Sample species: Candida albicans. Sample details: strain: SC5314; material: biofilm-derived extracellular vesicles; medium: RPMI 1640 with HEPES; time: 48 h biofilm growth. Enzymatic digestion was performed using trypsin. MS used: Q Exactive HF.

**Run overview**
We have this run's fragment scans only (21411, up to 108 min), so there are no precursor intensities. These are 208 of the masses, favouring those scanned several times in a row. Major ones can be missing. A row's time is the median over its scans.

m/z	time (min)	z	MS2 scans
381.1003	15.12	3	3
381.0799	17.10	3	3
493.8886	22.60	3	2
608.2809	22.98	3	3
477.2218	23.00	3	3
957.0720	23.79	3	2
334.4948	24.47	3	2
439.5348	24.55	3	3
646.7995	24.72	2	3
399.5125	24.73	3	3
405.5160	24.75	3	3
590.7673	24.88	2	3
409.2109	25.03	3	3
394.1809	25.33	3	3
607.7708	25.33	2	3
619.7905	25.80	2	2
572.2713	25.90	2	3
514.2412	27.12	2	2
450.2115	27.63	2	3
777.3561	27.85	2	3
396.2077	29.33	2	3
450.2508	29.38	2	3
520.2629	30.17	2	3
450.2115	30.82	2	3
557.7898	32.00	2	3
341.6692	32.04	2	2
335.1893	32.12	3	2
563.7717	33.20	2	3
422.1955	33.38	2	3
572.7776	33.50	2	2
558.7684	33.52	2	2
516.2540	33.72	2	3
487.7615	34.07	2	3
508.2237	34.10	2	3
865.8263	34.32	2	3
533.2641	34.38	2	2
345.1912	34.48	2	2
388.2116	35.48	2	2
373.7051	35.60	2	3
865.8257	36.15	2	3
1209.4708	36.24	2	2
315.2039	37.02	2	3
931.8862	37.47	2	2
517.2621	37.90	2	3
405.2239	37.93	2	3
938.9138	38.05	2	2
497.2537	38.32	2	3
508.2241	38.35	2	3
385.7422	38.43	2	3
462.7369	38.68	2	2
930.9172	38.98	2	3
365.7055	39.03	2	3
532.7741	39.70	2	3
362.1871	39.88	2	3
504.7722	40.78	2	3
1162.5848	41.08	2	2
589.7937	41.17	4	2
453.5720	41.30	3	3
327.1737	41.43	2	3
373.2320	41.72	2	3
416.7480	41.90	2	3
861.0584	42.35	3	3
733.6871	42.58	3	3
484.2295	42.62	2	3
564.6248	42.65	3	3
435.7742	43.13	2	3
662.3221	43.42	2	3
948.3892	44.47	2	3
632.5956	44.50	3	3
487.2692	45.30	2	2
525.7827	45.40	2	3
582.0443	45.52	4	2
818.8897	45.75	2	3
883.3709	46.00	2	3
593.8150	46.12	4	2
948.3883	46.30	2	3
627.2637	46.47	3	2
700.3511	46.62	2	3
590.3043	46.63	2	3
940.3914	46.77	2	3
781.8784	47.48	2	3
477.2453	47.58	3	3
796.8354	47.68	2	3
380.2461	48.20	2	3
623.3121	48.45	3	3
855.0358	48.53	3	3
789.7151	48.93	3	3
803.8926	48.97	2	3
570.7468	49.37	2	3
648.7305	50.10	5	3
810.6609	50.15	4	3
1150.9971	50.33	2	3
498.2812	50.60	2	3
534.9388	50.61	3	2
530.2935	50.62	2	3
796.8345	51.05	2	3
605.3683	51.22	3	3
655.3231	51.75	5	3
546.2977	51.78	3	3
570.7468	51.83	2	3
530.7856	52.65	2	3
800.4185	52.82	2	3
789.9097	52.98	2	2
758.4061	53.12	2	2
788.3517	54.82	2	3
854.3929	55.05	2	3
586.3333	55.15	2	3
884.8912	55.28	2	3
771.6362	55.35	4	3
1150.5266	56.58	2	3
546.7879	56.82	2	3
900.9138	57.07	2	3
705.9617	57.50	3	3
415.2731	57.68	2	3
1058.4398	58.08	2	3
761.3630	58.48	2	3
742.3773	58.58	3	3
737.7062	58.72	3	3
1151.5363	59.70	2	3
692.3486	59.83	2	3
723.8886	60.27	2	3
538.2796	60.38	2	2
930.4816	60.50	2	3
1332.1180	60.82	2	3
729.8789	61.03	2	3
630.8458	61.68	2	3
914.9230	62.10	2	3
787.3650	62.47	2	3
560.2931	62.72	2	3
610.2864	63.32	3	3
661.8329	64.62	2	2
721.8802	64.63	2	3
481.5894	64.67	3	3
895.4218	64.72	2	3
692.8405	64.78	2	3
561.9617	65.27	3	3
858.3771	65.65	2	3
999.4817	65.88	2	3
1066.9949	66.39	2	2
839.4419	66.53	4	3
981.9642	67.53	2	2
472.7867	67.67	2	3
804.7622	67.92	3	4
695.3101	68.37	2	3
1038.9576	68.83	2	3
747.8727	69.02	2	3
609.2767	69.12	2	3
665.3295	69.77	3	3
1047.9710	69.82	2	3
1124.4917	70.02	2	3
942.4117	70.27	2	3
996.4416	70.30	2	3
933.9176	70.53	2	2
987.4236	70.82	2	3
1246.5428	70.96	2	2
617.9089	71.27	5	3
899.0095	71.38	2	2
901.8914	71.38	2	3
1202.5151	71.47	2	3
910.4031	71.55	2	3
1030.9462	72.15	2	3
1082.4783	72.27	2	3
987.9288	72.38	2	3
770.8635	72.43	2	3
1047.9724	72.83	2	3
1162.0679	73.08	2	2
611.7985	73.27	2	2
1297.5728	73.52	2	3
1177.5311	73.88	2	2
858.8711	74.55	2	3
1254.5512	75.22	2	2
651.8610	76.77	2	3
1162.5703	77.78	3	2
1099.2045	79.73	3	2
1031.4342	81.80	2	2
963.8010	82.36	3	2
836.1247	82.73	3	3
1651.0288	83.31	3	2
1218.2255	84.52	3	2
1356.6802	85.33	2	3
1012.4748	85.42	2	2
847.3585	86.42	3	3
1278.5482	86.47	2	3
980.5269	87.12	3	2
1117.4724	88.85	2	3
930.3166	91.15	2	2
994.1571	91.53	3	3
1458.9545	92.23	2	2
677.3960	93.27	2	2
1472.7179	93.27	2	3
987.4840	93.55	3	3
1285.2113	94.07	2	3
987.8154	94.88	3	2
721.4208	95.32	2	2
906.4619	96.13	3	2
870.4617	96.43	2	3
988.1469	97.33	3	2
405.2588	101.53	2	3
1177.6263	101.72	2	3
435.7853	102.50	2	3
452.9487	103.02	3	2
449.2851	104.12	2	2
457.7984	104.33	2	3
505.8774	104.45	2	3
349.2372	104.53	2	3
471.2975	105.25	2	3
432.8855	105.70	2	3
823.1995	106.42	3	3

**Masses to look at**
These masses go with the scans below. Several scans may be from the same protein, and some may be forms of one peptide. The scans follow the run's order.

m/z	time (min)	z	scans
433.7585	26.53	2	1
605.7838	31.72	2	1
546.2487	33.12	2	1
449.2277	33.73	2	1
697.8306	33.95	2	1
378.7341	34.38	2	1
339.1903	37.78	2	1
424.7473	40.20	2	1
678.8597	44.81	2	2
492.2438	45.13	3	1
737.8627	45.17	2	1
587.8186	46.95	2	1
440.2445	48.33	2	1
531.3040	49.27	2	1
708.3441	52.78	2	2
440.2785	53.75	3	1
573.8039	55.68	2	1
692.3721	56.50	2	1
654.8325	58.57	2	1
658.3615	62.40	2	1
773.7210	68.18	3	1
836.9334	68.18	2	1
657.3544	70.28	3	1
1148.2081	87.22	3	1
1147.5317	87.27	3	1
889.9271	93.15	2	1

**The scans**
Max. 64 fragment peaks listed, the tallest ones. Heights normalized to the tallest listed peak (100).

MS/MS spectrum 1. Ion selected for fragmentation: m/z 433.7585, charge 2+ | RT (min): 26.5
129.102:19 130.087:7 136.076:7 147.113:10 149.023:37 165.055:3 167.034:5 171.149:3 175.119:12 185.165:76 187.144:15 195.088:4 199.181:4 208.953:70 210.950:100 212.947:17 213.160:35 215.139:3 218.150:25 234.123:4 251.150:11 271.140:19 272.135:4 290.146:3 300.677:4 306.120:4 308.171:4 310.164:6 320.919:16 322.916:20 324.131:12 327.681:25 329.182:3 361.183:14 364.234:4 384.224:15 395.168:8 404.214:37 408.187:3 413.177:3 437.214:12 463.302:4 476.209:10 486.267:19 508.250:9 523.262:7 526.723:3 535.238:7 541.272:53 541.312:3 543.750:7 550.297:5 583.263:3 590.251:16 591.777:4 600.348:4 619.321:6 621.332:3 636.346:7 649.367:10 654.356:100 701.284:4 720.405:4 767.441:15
Annotation: y(1) 147.113, y(2) 218.150, y(4) 404.214, y(5) 541.272, y(5)^2 271.140, y(6) 654.356, y(6)^2 327.681, y(7) 767.441, y(7)^2 384.224, b(2) 213.160, b(4) 463.302, b(6) 649.367, b(7) 720.405, y(1)-H2O 129.102, y(1)-NH3 130.087, y(3)-H2O 329.182, y(5)-H2O 523.262, y(6)-H2O 636.346, a(2) 185.165, int HG 195.088, int LH 251.150, int HGE-H2O 306.120, int LHG 308.171, int HGE 324.131, int ILH 364.234, int HGEA 395.168, int LHGE 437.214
Proposed peptide: VILHGEAK - 0.99
Protein: Fatty acid synthase subunit alpha (FAS2, P43098)
Probable co-eluting peptide: TLRDPQNDADR, 3+, precursor 434.21. Ions: y(1) 175.119, b(2) 215.139, y(2) 290.146, y(3) 361.183, y(4) 476.209, b(4) 486.267, y(5) 590.251

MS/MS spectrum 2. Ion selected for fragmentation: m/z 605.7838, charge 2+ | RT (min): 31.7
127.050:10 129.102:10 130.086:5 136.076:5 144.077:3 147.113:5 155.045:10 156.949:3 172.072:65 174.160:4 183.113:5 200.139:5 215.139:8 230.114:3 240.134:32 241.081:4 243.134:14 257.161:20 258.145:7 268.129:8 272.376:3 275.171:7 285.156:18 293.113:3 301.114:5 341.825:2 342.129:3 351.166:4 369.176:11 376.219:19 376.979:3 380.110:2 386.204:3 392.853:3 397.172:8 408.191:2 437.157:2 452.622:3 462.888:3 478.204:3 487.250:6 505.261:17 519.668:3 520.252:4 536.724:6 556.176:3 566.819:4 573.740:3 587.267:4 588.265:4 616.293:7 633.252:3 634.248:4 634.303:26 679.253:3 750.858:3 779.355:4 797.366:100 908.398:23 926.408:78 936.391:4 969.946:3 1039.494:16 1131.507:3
Annotation: y(1) 147.113, y(2) 275.171, y(3) 376.219, y(4) 505.261, y(5) 634.303, y(6) 797.366, y(7) 926.408, y(8) 1039.494, y(8)^2 520.252, b(2) 172.072, b(3) 285.156, b(8) 936.391, y(1)-H2O 129.102, y(1)-NH3 130.086, y(2)-NH3 258.145, y(4)-H2O 487.250, y(5)-H2O 616.293, y(6)-H2O 779.355, y(7)-H2O 908.398, b(2)-NH3 155.045, b(3)-NH3 268.129, b(4)-NH3 397.172, a(2) 144.077, a(3) 257.161, int IE-CO 215.139, int TQ 230.114, int IE 243.134, int EY 293.113, immonium Y 136.076
Proposed peptide: GNIEYEETQK - 0.99
Protein: Fatty acid synthase subunit alpha (FAS2, P43098)

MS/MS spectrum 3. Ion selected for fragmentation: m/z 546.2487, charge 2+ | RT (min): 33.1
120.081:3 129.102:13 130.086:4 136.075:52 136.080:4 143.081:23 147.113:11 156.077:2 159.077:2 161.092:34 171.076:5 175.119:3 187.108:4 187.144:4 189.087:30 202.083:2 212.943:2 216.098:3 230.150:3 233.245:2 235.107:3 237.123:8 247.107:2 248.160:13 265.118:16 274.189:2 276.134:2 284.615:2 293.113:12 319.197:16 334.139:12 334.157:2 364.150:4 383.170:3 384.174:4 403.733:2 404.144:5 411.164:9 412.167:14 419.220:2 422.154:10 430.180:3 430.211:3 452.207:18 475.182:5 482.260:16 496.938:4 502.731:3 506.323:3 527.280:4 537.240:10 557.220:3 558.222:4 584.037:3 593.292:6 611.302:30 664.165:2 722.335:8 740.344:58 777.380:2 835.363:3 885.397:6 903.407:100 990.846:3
Annotation: y(1) 147.113, y(2) 248.160, y(3) 319.197, y(4) 482.260, y(5) 611.302, y(6) 740.344, y(7) 903.407, y(7)^2 452.207, y(8)^2 502.731, b(2) 189.087, y(1)-H2O 129.102, y(1)-NH3 130.086, y(2)-H2O 230.150, y(5)-H2O 593.292, y(6)-H2O 722.335, y(7)-H2O 885.397, b(2)-H2O 171.076, b(3)-H2O 334.139, a(2) 161.092, precursor-H2O^2 537.240, int YA 235.107, int TY-CO 237.123, int TY-H2O 247.107, int TY 265.118, int YE 293.113, int EYA 364.150, int YEE-H2O 404.144, int YEE 422.154, immonium Y 136.075
Proposed peptide: STYEEYATK - 0.99
Protein: Fatty acid synthase subunit alpha (FAS2, P43098)

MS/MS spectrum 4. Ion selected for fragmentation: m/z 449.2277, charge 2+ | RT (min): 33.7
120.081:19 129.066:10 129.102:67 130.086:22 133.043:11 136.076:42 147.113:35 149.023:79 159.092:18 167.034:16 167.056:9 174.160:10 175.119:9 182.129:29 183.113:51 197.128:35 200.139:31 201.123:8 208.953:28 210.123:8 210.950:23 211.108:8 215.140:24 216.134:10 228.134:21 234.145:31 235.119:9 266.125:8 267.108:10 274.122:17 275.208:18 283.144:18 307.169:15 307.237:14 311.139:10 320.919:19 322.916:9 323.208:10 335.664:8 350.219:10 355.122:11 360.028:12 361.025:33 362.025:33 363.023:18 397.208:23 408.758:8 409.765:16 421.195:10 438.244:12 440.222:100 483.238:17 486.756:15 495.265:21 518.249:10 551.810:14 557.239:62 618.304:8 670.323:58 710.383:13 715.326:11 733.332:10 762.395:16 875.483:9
Annotation: y(1) 147.113, y(2) 234.145, y(3) 397.208, y(4) 557.239, y(5) 670.323, y(5)^2 335.664, b(2) 228.134, y(1)-H2O 129.102, y(1)-NH3 130.086, y(2)-H2O 216.134, b(2)-H2O 210.123, b(2)-NH3 211.108, b(3)-H2O 323.208, b(4)-H2O 483.238, b(6)-H2O 733.332, a(2) 200.139, precursor-H2O^2 440.222, immonium C(cam) 133.043, immonium Y 136.076
Proposed peptide: QVLC[Carbamidomethyl]YSK - 0.95
Protein: Fatty acid synthase subunit alpha (FAS2, P43098)

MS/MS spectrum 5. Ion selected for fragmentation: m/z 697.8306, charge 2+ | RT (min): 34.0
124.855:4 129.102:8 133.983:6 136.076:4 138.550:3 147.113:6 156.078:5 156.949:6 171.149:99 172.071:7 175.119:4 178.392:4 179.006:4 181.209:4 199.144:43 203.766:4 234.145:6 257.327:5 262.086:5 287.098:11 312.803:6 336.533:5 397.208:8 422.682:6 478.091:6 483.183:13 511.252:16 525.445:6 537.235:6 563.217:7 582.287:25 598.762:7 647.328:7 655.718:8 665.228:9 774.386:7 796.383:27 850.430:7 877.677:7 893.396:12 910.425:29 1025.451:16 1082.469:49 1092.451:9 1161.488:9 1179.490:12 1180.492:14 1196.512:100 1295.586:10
Annotation: y(1) 147.113, y(2) 234.145, y(3) 397.208, y(4) 511.252, y(5) 582.287, y(7) 796.383, y(8) 910.425, y(9) 1025.451, y(10) 1082.469, y(11) 1196.512, y(11)^2 598.762, y(12) 1295.586, b(2) 199.144, y(1)-H2O 129.102, y(8)-NH3 893.396, y(11)-NH3 1179.490, a(2) 171.149, int NG 172.071, int NGD 287.098, immonium Y 136.076, y(11)-NH3 M+1 1180.492
Proposed peptide: VVNGDNVDANYSK - 0.99
Protein: Fatty acid synthase subunit alpha (FAS2, P43098)

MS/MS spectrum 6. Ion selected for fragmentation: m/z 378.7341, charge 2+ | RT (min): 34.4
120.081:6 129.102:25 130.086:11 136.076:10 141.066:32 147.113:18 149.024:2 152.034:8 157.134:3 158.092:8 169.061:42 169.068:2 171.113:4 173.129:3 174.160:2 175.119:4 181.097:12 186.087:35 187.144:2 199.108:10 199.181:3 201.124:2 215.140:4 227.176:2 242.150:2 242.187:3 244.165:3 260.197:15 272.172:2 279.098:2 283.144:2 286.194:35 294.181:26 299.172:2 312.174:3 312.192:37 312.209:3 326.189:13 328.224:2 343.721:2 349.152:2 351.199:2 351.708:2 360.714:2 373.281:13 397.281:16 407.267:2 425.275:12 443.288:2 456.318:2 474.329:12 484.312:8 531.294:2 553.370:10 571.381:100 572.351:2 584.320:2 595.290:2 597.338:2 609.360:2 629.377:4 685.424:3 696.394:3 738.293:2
Annotation: y(1) 147.113, y(2) 260.197, y(3) 373.281, y(4) 474.329, y(5) 571.381, y(5)^2 286.194, y(6) 685.424, b(2) 186.087, y(1)-H2O 129.102, y(1)-NH3 130.086, y(2)-H2O 242.187, y(4)-H2O 456.318, y(5)-H2O 553.370, b(2)-NH3 169.061, a(2) 158.092, int PT-CO 171.113, int PT-H2O 181.097, int TL-CO 187.144, int PT 199.108, int LI-CO 199.181, int TL 215.140, int LI 227.176, int PTL-H2O 294.181, int PTL 312.192, int TLI 328.224, int PTLI 425.275
Proposed peptide: ANPTLIK - 0.99
Protein: Fatty acid synthase subunit alpha (FAS2, P43098)

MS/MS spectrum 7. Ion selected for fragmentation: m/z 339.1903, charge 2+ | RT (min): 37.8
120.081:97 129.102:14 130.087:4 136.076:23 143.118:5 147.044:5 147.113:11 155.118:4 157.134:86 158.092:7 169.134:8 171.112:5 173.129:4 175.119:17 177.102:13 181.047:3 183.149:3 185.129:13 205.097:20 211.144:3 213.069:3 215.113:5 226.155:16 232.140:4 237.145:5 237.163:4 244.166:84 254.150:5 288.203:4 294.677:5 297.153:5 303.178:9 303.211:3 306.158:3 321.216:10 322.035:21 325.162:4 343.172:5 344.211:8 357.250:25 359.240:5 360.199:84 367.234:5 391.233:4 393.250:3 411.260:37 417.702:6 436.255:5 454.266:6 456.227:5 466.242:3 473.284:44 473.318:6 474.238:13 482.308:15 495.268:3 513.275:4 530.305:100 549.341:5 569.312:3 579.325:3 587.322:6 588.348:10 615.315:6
Annotation: y(1) 175.119, y(2) 232.140, y(3) 303.178, y(4) 360.199, y(5) 473.284, y(5)^2 237.145, y(6) 530.305, b(2) 205.097, y(1)-NH3 158.092, y(2)-NH3 215.113, y(4)-NH3 343.172, y(6)-NH3 513.275, a(2) 177.102, int GL-CO 143.118, int GL 171.112, immonium F 120.081
Proposed peptide: FGLGAGR - 0.99
Protein: Fatty acid synthase subunit alpha (FAS2, P43098)

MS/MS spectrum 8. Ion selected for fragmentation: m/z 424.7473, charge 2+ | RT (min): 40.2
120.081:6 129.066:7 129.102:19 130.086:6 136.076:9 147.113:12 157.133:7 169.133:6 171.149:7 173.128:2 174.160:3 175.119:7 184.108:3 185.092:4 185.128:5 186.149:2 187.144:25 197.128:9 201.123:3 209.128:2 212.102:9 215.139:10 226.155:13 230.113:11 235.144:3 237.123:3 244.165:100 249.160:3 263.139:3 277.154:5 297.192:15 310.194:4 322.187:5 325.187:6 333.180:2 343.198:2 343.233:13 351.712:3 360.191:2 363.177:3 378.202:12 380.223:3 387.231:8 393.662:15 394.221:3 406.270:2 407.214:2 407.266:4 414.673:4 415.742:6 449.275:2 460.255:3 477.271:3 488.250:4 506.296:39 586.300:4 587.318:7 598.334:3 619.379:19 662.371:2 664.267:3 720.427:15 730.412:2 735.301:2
Annotation: y(1) 147.113, y(2) 244.165, y(3) 343.233, y(4) 506.296, y(5) 619.379, y(5)^2 310.194, y(6) 720.427, b(2) 129.066, b(3) 230.113, b(4) 343.198, y(1)-H2O 129.102, y(1)-NH3 130.086, y(2)-H2O 226.155, y(6)-H2O^2 351.712, y(7)-H2O^2 387.231, b(3)-H2O 212.102, b(4)-H2O 325.187, b(5)-H2O 488.250, b(6)-H2O 587.318, precursor-H2O^2 415.742, int VP-CO 169.133, int TL-CO 187.144, int VP 197.128, int TL 215.139, int YV-CO 235.144, int LY-CO 249.160, int YV 263.139, int LY 277.154, int YVP 360.191, int TLY 378.202, int TLYV 477.271, immonium Y 136.076
Proposed peptide: GATLYVPK - 0.99
Protein: Fatty acid synthase subunit alpha (FAS2, P43098)

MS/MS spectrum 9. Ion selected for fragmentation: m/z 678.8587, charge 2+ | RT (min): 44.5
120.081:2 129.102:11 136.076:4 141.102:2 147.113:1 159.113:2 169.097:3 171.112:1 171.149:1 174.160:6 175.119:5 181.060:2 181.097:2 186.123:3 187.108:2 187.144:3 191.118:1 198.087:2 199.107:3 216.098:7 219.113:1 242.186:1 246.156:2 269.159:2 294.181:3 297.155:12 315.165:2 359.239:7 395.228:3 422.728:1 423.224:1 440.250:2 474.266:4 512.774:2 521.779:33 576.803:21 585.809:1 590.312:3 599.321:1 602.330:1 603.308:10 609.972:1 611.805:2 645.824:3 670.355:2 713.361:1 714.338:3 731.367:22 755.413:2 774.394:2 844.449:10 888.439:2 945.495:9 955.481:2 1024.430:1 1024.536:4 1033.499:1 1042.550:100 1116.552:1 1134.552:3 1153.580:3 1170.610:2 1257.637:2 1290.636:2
Annotation: y(1) 175.119, y(2) 246.156, y(3) 359.239, y(4) 474.266, y(5) 603.308, y(6) 731.367, y(7) 844.449, y(7)^2 422.728, y(8) 945.495, y(9) 1042.550, y(9)^2 521.779, y(10) 1170.610, y(10)^2 585.809, y(11) 1257.637, b(2) 187.108, b(3) 315.165, y(6)-H2O 713.361, y(6)-NH3 714.338, y(9)-H2O 1024.536, y(9)-H2O^2 512.774, y(10)-NH3 1153.580, y(10)-H2O^2 576.803, b(2)-H2O 169.097, b(3)-H2O 297.155, a(2) 159.113, int PT-CO 171.112, int PT-H2O 181.097, int SQ-H2O 198.087, int PT 199.107, int SQ 216.098, int QPTI 440.250
Proposed peptide: VSQPTIQEDLAR - 0.99
Protein: Fatty acid synthase subunit alpha (FAS2, P43098)

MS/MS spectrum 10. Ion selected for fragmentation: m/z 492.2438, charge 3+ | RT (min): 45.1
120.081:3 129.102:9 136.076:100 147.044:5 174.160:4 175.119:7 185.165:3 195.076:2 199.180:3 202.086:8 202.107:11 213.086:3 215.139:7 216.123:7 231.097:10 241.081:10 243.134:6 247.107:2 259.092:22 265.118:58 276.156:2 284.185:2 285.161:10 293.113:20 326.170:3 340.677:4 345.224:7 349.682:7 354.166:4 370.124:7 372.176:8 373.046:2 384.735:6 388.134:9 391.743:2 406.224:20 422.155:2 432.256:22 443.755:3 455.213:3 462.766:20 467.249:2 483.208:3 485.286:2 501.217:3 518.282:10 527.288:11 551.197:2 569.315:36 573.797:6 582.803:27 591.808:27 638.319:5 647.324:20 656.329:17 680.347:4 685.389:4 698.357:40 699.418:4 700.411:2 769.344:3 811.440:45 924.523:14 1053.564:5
Annotation: y(1) 175.119, y(3) 345.224, y(4) 432.256, y(5) 569.315, y(5)^2 285.161, y(6) 698.357, y(6)^2 349.682, y(7) 811.440, y(7)^2 406.224, y(8) 924.523, y(8)^2 462.766, y(9) 1053.564, y(9)^2 527.288, y(10)^2 591.808, y(11)^2 656.329, b(2) 293.113, b(3) 422.155, b(4) 551.197, y(5)-H2O^2 276.156, y(6)-H2O 680.347, y(6)-H2O^2 340.677, y(9)-H2O^2 518.282, y(10)-H2O^2 582.803, y(11)-H2O^2 647.324, a(2) 265.118, int EI-CO 215.139, int EE-CO 231.097, int EE-H2O 241.081, int EI 243.134, int EE 259.092, int EEI-H2O 354.166, int EEE-H2O 370.124, int EEI 372.176, int EEE 388.134, int EEEI 501.217, immonium Y 136.076
Proposed peptide: YEEEILEHSGIR - 0.99
Protein: Fatty acid synthase subunit alpha (FAS2, P43098)

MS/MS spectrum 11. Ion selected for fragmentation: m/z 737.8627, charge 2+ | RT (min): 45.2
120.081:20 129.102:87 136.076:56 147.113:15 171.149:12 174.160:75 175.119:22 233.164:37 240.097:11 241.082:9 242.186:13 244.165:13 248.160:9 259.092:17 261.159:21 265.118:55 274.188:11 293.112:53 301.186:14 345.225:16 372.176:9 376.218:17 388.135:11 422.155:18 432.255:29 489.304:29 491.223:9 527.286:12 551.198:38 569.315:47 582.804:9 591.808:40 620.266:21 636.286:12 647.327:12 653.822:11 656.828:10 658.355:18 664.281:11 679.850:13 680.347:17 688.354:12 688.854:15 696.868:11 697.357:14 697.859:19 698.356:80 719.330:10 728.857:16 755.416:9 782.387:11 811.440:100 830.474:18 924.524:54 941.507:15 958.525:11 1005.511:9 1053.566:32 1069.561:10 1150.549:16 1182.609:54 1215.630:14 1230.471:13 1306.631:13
The same neutral mass as scan 10, at another charge and at about the same time. The peaks in common include scan 10's y(4), y(5), y(6), y(7), y(8), y(9), y(9)^2 and y(10)^2.
Annotation: y(1) 175.119, y(3) 345.225, y(4) 432.255, y(5) 569.315, y(6) 698.356, y(7) 811.440, y(8) 924.524, y(9) 1053.566, y(9)^2 527.286, y(10) 1182.609, y(10)^2 591.808, b(2) 293.112, b(3) 422.155, b(4) 551.198, b(5) 664.281, y(6)-H2O 680.347, y(10)-H2O^2 582.804, y(11)-H2O^2 647.327, a(2) 265.118, a(5) 636.286, precursor-H2O^2 728.857, int EE-H2O 241.082, int EE 259.092, int EEI 372.176, int EEE 388.135, immonium Y 136.076
Proposed peptide: YEEEILEHSGIR - 0.99
Protein: Fatty acid synthase subunit alpha (FAS2, P43098)

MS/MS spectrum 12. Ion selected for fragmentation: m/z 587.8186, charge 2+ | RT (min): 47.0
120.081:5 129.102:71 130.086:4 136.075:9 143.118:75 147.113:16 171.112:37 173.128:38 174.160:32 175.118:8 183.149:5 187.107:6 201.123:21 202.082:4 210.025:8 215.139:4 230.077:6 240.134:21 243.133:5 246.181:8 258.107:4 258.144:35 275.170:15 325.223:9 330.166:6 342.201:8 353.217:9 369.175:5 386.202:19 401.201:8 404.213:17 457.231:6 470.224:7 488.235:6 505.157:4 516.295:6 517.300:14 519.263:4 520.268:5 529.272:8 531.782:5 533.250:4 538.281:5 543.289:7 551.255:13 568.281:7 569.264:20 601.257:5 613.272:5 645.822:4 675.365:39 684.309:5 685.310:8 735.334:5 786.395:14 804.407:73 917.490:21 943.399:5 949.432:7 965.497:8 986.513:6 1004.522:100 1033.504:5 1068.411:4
Annotation: y(1) 147.113, y(2) 275.170, y(3) 404.213, y(4) 517.300, y(6) 675.365, y(7) 804.407, y(8) 917.490, y(9) 1004.522, b(2) 171.112, b(3) 258.144, y(1)-H2O 129.102, y(1)-NH3 130.086, y(3)-H2O 386.202, y(7)-H2O 786.395, y(9)-H2O 986.513, y(10)-H2O^2 543.289, b(3)-H2O 240.134, b(4)-H2O 353.217, a(2) 143.118, int SI-CO 173.128, int VS 187.107, int SI 201.123, int IE-CO 215.139, int IE 243.133, int EQ 258.107, int SIE 330.166, int IESA 401.201
Proposed peptide: AVSIESAIEQK - 0.99
Protein: Fatty acid synthase subunit alpha (FAS2, P43098)

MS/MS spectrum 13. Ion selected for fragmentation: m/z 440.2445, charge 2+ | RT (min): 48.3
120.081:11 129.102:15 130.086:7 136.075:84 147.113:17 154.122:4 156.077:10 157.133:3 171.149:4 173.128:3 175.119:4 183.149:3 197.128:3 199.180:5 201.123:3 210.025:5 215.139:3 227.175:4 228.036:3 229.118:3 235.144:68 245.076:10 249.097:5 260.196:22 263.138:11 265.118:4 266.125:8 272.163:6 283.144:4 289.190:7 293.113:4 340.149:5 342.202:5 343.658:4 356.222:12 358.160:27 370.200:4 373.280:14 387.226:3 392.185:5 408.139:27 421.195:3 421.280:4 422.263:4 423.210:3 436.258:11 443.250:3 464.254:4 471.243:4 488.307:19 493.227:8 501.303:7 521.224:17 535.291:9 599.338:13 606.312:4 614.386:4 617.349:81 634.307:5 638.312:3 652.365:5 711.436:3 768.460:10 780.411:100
Annotation: y(1) 147.113, y(2) 260.196, y(3) 373.280, y(4) 488.307, y(5) 617.349, y(6) 780.411, b(2) 263.138, b(3) 392.185, y(1)-H2O 129.102, y(1)-NH3 130.086, y(5)-H2O 599.338, a(2) 235.144, int LL-CO 199.180, int DL-CO 201.123, int LL 227.175, int DL 229.118, int ED 245.076, int YE-CO 265.118, int YE 293.113, int EDL-H2O 340.149, int DLL 342.202, int EDL 358.160, int YED 408.139, int EDLL 471.243, int YEDL 521.224, immonium Y 136.075
Proposed peptide: VYEDLLK - 0.99
Protein: Fatty acid synthase subunit alpha (FAS2, P43098)

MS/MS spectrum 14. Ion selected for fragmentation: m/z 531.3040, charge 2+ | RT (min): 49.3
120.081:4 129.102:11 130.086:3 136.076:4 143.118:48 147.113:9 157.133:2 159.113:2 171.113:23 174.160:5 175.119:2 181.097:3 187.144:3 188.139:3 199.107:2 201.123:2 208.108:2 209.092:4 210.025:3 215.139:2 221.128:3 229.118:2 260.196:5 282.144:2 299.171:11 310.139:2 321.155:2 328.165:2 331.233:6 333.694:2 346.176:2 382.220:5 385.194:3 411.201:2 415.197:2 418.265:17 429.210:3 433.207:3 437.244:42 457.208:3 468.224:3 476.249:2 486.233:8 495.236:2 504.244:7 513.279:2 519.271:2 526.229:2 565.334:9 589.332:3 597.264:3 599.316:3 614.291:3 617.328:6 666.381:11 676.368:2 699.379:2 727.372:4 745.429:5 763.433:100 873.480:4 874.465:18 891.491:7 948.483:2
Annotation: y(1) 147.113, y(2) 260.196, y(3) 331.233, y(4) 418.265, y(5) 565.334, y(6) 666.381, y(6)^2 333.694, y(7) 763.433, y(7)^2 382.220, y(8) 891.491, b(2) 171.113, b(3) 299.171, y(1)-H2O 129.102, y(1)-NH3 130.086, y(7)-H2O 745.429, y(8)-H2O 873.480, y(8)-NH3 874.465, y(8)-H2O^2 437.244, b(3)-NH3 282.144, a(2) 143.118, int PT-H2O 181.097, int PT 199.107, int PTF-H2O 328.165, int PTF 346.176, int PTFS 433.207, int PTFSA 504.244, int PTFSAL 617.328, immonium F 120.081
Proposed peptide: GIQPTFSALK - 0.99
Protein: Fatty acid synthase subunit alpha (FAS2, P43098)

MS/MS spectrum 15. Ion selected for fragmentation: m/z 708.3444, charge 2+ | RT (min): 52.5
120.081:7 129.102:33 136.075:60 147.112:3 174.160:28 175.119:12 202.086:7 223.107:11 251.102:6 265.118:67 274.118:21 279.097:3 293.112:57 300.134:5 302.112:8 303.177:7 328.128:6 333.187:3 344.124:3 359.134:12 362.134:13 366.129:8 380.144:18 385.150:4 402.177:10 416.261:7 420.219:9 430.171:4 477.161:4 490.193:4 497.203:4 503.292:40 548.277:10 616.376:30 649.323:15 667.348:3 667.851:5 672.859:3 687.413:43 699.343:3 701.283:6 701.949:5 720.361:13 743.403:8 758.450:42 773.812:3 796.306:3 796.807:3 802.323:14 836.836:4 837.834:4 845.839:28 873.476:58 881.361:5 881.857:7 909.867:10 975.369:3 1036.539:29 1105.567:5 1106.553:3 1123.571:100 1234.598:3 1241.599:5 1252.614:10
Annotation: y(1) 175.119, y(2) 303.177, y(3) 416.261, y(4) 503.292, y(5) 616.376, y(6) 687.413, y(7) 758.450, y(8) 873.476, y(9) 1036.539, y(10) 1123.571, y(11) 1252.614, b(2) 293.112, b(3) 380.144, y(10)-H2O 1105.567, y(10)-NH3 1106.553, y(11)-H2O 1234.598, b(3)-H2O 362.134, a(2) 265.118, precursor-H2O^2 699.343, int SY-CO 223.107, int SY 251.102, int YD 279.097, int SYD 366.129, immonium Y 136.075
Proposed peptide: YESYDAALSLQR - 0.99
Protein: Fatty acid synthase subunit alpha (FAS2, P43098)

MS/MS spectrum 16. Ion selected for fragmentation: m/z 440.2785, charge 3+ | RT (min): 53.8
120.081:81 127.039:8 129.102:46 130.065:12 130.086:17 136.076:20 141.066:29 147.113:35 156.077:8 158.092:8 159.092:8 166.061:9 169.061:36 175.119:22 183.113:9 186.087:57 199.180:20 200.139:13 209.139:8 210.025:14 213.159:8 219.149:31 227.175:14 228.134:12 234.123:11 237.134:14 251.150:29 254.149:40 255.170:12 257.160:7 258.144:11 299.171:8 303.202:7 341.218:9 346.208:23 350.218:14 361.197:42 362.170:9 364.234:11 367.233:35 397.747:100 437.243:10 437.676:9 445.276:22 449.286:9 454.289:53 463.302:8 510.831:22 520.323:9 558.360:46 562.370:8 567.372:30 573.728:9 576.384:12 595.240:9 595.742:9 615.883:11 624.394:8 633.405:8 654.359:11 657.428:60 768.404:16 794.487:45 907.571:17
Annotation: y(1) 147.113, y(3) 346.208, y(4) 445.276, y(5) 558.360, y(6) 657.428, y(7) 794.487, y(7)^2 397.747, y(8) 907.571, y(8)^2 454.289, y(9)^2 510.831, y(10)^2 567.372, y(11)^2 624.394, b(2) 186.087, b(3) 299.171, y(1)-H2O 129.102, y(1)-NH3 130.086, y(2)-H2O 257.160, y(2)-NH3 258.144, y(11)-NH3^2 615.883, b(2)-NH3 169.061, a(2) 158.092, int LL-CO 199.180, int NL-CO 200.139, int HV-CO 209.139, int VL 213.159, int LL 227.175, int NL 228.134, int HV 237.134, int IH 251.150, int NLL 341.218, int IHV 350.218, int LIH 364.234, int HVLV 449.286, int LIHV 463.302
Proposed peptide: ANLLIHVLVAQK - 0.99
Protein: Fatty acid synthase subunit alpha (FAS2, P43098)

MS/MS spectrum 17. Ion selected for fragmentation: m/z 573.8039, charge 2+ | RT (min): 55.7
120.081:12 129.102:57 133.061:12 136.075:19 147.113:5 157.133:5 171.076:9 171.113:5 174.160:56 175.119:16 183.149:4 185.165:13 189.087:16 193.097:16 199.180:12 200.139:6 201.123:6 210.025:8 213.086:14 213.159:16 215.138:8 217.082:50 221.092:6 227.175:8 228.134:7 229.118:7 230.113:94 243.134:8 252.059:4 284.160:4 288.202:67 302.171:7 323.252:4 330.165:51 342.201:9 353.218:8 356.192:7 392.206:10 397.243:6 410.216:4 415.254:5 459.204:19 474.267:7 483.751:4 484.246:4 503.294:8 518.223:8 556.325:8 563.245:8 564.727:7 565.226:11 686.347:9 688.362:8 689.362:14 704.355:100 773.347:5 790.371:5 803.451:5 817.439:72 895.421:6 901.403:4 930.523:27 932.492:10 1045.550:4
Annotation: y(1) 175.119, y(2) 288.202, y(4) 474.267, y(6) 704.355, y(7) 817.439, y(8) 930.523, y(9) 1045.550, b(2) 217.082, b(3) 330.165, y(6)-H2O 686.347, a(2) 189.087, a(3) 302.171, int LL-CO 199.180, int DL-CO 201.123, int LE-CO 215.138, int LL 227.175, int DL 229.118, int LE 243.134, int DLL 342.201
Proposed peptide: TDLLETADIR - 0.99
Protein: Fatty acid synthase subunit alpha (FAS2, P43098)

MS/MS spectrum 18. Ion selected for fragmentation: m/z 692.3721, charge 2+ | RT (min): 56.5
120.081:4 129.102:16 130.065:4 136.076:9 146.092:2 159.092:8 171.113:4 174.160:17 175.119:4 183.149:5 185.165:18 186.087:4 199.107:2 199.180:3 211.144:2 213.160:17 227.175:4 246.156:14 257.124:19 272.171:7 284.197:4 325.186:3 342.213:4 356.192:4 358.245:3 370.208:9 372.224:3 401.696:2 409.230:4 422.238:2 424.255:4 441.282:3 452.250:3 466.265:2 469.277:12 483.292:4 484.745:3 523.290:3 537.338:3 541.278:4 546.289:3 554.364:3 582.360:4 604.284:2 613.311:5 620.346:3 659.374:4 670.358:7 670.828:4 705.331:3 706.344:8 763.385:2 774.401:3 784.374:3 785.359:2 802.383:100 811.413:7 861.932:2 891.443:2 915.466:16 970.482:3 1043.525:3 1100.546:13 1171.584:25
Annotation: y(1) 175.119, y(2) 246.156, y(5) 604.284, y(6) 705.331, y(7) 802.383, y(7)^2 401.696, y(8) 915.466, y(9) 1043.525, y(10) 1100.546, y(11) 1171.584, b(2) 213.160, b(3) 284.197, b(5) 469.277, b(6) 582.360, y(7)-H2O 784.374, y(7)-NH3 785.359, b(5)-NH3 452.250, a(2) 185.165, a(5) 441.282, a(6) 554.364, int VA 171.113, int IP-CO 183.149, int GQ 186.087, int PT 199.107, int IP 211.144, int AGQ 257.124, int VAGQ 356.192, int AGQI 370.208, immonium W 159.092
Proposed peptide: LVAGQIPTGWDAR - 0.99
Protein: Fatty acid synthase subunit alpha (FAS2, P43098)

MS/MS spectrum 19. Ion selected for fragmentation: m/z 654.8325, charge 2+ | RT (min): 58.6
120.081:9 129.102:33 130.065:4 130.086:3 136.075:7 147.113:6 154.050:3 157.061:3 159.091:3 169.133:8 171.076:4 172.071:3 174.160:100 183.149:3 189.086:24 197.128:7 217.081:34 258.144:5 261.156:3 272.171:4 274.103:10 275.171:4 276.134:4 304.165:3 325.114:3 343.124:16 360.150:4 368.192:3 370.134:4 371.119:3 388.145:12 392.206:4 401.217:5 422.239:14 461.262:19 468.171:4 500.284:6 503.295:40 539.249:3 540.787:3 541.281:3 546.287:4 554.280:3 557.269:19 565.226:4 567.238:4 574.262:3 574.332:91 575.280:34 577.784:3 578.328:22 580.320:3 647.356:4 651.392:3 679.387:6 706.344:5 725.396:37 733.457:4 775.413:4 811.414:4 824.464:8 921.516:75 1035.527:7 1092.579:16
Annotation: y(1) 147.113, y(2) 275.171, y(3) 422.239, y(5) 578.328, y(6) 725.396, y(7) 824.464, y(8) 921.516, y(8)^2 461.262, y(10) 1092.579, b(2) 217.081, b(3) 274.103, b(4) 388.145, y(1)-H2O 129.102, y(1)-NH3 130.086, y(2)-NH3 258.144, y(4)-H2O 503.295, b(4)-H2O 370.134, b(4)-NH3 371.119, b(5)-NH3 468.171, b(6)-NH3 567.238, a(2) 189.086, a(4) 360.150, int VFG 304.165, int GNPV 368.192, int PVFG 401.217, int PVFGV 500.284, int PVFGVF 647.356, immonium F 120.081
Proposed peptide: SEGNPVFGVFQK - 0.99
Protein: Fatty acid synthase subunit alpha (FAS2, P43098)

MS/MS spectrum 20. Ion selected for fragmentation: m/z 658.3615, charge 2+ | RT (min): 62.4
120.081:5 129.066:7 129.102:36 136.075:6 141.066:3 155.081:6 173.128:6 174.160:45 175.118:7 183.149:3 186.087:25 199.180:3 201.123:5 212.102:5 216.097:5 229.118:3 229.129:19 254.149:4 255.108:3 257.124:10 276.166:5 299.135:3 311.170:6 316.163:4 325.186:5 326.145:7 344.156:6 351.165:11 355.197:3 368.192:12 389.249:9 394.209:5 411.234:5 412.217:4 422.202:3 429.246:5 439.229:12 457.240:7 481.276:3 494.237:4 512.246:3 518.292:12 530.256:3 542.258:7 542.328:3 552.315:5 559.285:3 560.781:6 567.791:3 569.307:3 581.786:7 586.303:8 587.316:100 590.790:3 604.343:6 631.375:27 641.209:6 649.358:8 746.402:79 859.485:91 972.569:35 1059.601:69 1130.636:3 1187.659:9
Annotation: y(1) 175.118, y(2) 276.166, y(3) 389.249, y(4) 518.292, y(5) 631.375, y(6) 746.402, y(7) 859.485, y(8) 972.569, y(9) 1059.601, y(10) 1130.636, y(11) 1187.659, b(2) 129.066, b(3) 186.087, b(4) 257.124, b(5) 344.156, b(6) 457.240, b(5)-H2O 326.145, b(6)-H2O 439.229, b(7)-H2O 552.315, a(4) 229.129, a(5) 316.163, a(6) 429.246, precursor-H2O^2 649.358, int SL-CO 173.128, int SL 201.123, int GAS 216.097, int ID 229.118
Proposed peptide: GAGASLIDIEITR - 0.99
Protein: Fatty acid synthase subunit alpha (FAS2, P43098)

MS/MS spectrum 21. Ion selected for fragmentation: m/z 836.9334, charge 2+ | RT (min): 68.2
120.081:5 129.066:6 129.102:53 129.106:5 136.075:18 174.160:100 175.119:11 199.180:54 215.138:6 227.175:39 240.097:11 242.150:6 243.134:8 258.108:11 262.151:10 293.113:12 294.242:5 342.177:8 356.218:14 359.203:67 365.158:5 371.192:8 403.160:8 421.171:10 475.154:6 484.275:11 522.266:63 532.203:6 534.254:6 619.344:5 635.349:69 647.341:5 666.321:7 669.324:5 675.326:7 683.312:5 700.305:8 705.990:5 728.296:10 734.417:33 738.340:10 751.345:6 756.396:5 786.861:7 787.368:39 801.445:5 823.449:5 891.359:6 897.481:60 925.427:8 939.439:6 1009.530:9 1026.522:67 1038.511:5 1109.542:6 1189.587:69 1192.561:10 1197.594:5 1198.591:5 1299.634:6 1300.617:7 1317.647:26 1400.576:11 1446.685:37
Annotation: y(1) 175.119, y(2) 262.151, y(3) 359.203, y(4) 522.266, y(5) 635.349, y(6) 734.417, y(7) 897.481, y(8) 1026.522, y(9) 1189.587, y(10) 1317.647, y(11) 1446.685, b(2) 227.175, b(3) 356.218, b(4) 484.275, b(5) 647.341, b(7) 939.439, b(8) 1038.511, y(3)-NH3 342.177, y(10)-H2O 1299.634, y(10)-NH3 1300.617, a(2) 199.180, a(5) 619.344, int LE-CO 215.138, int EQ-H2O 240.097, int LE 243.134, int EQ 258.108, int YE 293.113, int LEQ 371.192, int EQY-H2O 403.160, int EQY 421.171, int LEQY 534.254, immonium Y 136.075
Proposed peptide: LLEQYEYVLYPSR - 0.99
Protein: Fatty acid synthase subunit alpha (FAS2, P43098)

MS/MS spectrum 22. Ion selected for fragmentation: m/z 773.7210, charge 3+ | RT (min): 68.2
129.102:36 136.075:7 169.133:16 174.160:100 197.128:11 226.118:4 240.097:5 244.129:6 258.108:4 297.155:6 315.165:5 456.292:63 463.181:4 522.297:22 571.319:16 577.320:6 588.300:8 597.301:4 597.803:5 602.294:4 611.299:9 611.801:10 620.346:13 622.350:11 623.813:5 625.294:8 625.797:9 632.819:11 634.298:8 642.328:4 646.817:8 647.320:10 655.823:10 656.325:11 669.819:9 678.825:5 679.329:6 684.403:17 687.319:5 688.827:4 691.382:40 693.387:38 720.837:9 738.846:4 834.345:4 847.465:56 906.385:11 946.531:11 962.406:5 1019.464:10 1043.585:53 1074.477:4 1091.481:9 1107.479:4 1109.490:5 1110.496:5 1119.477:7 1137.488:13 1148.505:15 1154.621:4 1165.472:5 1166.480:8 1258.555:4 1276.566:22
Annotation: y(4) 456.292, y(5) 571.319, y(6) 684.403, y(7) 847.465, y(8) 946.531, y(9) 1043.585, y(9)^2 522.297, b(2) 244.129, b(3) 315.165, b(8) 906.385, b(9) 1019.464, b(10) 1148.505, b(11) 1276.566, b(12)^2 687.319, y(10)-NH3 1154.621, y(10)-H2O^2 577.320, y(11)-NH3^2 642.328, b(2)-H2O 226.118, b(3)-H2O 297.155, b(11)-H2O 1258.555, int PV-CO 169.133, int PV 197.128, int EQ-H2O 240.097, int EQ 258.108, int PYSD 463.181, int PVYLD 588.300, immonium Y 136.075
Proposed peptide: DKAPYSDELEQPVYLDPLAR - 0.99
Protein: Fatty acid synthase subunit alpha (FAS2, P43098)

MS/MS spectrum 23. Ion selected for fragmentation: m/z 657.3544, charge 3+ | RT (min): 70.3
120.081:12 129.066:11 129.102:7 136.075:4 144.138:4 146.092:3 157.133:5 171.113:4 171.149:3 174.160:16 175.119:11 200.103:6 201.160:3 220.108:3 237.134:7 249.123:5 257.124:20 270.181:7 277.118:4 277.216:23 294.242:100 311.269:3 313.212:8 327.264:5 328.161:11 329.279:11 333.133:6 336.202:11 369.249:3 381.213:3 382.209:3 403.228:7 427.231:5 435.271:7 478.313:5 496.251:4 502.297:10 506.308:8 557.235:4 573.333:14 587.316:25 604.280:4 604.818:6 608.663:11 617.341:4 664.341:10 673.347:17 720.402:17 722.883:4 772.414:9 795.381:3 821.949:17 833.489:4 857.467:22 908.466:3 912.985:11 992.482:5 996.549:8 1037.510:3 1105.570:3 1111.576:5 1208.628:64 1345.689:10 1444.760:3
Annotation: y(1) 175.119, y(3) 403.228, y(4) 502.297, y(5) 573.333, y(6) 720.402, y(7) 833.489, y(8) 996.549, y(9) 1111.576, y(10) 1208.628, y(10)^2 604.818, y(11) 1345.689, y(11)^2 673.347, y(12) 1444.760, y(12)^2 722.883, y(13)^2 772.414, y(14)^2 821.949, y(15)^2 857.467, b(2) 129.066, b(3) 257.124, b(4) 328.161, b(5) 427.231, y(11)-H2O^2 664.341, y(16)-NH3^2 912.985, int AV 171.113, int AQ 200.103, int VH 237.134, int AVV 270.181, int VVH 336.202, int AVVV 369.249, int VVVH 435.271, immonium F 120.081, immonium Y 136.075
Proposed peptide: GAQAVVVHPDYLFAVLDR - 0.99
Protein: Fatty acid synthase subunit alpha (FAS2, P43098)

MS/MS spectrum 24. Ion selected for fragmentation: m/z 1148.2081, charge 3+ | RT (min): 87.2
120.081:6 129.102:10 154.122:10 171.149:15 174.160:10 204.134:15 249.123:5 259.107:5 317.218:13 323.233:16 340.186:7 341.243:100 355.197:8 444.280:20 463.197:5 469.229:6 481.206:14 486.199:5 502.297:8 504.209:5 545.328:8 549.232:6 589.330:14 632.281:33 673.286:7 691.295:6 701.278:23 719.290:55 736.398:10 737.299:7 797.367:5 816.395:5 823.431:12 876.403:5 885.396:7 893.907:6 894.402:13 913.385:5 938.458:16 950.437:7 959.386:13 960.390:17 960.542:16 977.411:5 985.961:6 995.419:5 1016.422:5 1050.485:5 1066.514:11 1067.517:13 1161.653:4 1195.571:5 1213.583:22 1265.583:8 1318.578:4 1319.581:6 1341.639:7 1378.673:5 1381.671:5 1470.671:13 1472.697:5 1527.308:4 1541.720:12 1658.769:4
Annotation: y(2) 204.134, y(3) 317.218, y(5) 502.297, y(6) 589.330, y(7) 736.398, y(8) 823.431, y(9) 938.458, y(10) 1066.514, y(11) 1213.583, y(12) 1341.639, y(13) 1470.671, y(14) 1541.720, b(8) 876.403, b(12) 1318.578, b(16)^2 893.907, b(17)^2 950.437, b(18)^2 985.961, b(19)^2 1050.485, y(1)-H2O 129.102, y(11)-H2O 1195.571, b(2)-H2O 259.107, b(5)-H2O 504.209, b(16)-NH3^2 885.396, a(2) 249.123, int PLE 340.186, int PEK 355.197, int PLEE 469.229, immonium F 120.081, b(16)^2 M+1 894.402, y(10) M+1 1067.517, b(12) M+1 1319.581
Proposed peptide: EFGSTPEKPEDTPLEELAEQFQDSFSGQLGK via the M+2 peak - 0.99
Protein: Fatty acid synthase subunit alpha (FAS2, P43098)

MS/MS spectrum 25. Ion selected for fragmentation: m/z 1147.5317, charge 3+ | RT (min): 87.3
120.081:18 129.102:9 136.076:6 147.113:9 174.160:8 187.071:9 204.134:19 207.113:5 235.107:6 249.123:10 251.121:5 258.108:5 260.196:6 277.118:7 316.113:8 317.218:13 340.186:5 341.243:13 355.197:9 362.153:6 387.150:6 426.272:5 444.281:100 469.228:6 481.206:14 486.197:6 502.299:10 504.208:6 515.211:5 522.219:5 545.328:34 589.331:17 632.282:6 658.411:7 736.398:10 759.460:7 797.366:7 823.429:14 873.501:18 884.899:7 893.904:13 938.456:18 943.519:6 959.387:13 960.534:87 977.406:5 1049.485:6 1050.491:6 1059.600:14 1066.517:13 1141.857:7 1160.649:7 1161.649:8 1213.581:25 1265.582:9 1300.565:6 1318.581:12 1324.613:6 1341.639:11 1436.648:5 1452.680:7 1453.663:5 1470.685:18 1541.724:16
Annotation: y(1) 147.113, y(2) 204.134, y(3) 317.218, y(5) 502.299, y(6) 589.331, y(7) 736.398, y(8) 823.429, y(9) 938.456, y(10) 1066.517, y(11) 1213.581, y(12) 1341.639, y(13) 1470.685, y(14) 1541.724, b(2) 277.118, b(5) 522.219, b(12) 1318.581, b(16)^2 893.904, b(19)^2 1050.491, y(1)-H2O 129.102, y(10)-NH3 1049.485, y(12)-NH3 1324.613, y(13)-H2O 1452.680, y(13)-NH3 1453.663, b(5)-H2O 504.208, b(12)-H2O 1300.565, b(16)-H2O^2 884.899, a(2) 249.123, precursor-NH3^3 1141.857, int PLE 340.186, int PEK 355.197, int PLEE 469.228, immonium F 120.081
Proposed peptide: EFGSTPEKPEDTPLEELAEQFQDSFSGQLGK - 0.90
Protein: Fatty acid synthase subunit alpha (FAS2, P43098)

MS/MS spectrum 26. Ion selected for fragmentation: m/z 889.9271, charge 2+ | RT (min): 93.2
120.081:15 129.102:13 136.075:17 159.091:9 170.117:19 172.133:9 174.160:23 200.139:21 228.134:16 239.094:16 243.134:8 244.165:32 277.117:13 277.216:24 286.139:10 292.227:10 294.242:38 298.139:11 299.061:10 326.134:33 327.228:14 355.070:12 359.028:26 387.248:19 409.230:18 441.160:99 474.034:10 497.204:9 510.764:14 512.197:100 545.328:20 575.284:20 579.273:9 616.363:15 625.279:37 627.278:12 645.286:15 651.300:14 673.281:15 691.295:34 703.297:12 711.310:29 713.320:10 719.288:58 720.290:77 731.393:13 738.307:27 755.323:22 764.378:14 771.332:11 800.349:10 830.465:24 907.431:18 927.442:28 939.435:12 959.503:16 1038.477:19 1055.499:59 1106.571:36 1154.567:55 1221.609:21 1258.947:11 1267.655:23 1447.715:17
Annotation: y(2) 244.165, y(5) 651.300, y(6) 764.378, y(7) 927.442, y(8) 1055.499, y(9) 1154.567, y(10) 1267.655, b(3) 326.134, b(4) 441.160, b(5) 512.197, b(6) 625.279, y(1)-H2O 129.102, y(8)-NH3 1038.477, a(3) 298.139, int VDA 286.139, immonium Y 136.075
Proposed peptide: [Gln->pyro-Glu]-QDVDALVQYIYDEPK - 0.99
Protein: Fatty acid synthase subunit alpha (FAS2, P43098)

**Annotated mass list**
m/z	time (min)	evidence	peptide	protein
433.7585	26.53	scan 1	VILHGEAK	FAS2
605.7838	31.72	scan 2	GNIEYEETQK	FAS2
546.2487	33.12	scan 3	STYEEYATK	FAS2
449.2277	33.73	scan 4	QVLC[Carbamidomethyl]YSK	FAS2
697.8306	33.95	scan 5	VVNGDNVDANYSK	FAS2
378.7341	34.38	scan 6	ANPTLIK	FAS2
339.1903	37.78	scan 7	FGLGAGR	FAS2
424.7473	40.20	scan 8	GATLYVPK	FAS2
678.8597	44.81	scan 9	VSQPTIQEDLAR	FAS2
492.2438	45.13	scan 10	YEEEILEHSGIR	FAS2
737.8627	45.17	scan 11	YEEEILEHSGIR	FAS2
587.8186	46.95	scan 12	AVSIESAIEQK	FAS2
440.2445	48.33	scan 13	VYEDLLK	FAS2
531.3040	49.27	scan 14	GIQPTFSALK	FAS2
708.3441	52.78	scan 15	YESYDAALSLQR	FAS2
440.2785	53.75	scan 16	ANLLIHVLVAQK	FAS2
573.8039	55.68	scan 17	TDLLETADIR	FAS2
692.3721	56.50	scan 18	LVAGQIPTGWDAR	FAS2
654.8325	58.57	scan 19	SEGNPVFGVFQK	FAS2
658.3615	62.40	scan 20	GAGASLIDIEITR	FAS2
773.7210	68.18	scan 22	DKAPYSDELEQPVYLDPLAR	FAS2
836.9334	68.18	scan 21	LLEQYEYVLYPSR	FAS2
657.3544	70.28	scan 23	GAQAVVVHPDYLFAVLDR	FAS2
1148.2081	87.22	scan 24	EFGSTPEKPEDTPLEELAEQFQDSFSGQLGK via the M+2 peak	FAS2
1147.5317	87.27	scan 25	EFGSTPEKPEDTPLEELAEQFQDSFSGQLGK	FAS2
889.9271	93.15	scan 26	[Gln->pyro-Glu]-QDVDALVQYIYDEPK	FAS2

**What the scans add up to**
- Scans 1, 2, 3, 4, 5, 6, 7, 8, 9, 10, 11, 12, 13, 14, 15, 16, 17, 18, 19, 20, 21, 22, 23, 24, 25 and 26: 24 peptides of Fatty acid synthase subunit alpha (FAS2, P43098). These scans cover residues 65-83, 148-159, 194-224, 255-261, 388-397, 442-448, 506-515, 537-548, 568-574, 746-760, 945-954, 956-979, 1092-1103, 1169-1176, 1183-1195, 1571-1582, 1621-1633, 1654-1680, 1706-1725, 1828-1840 and 1848-1855 of its 1885 residues.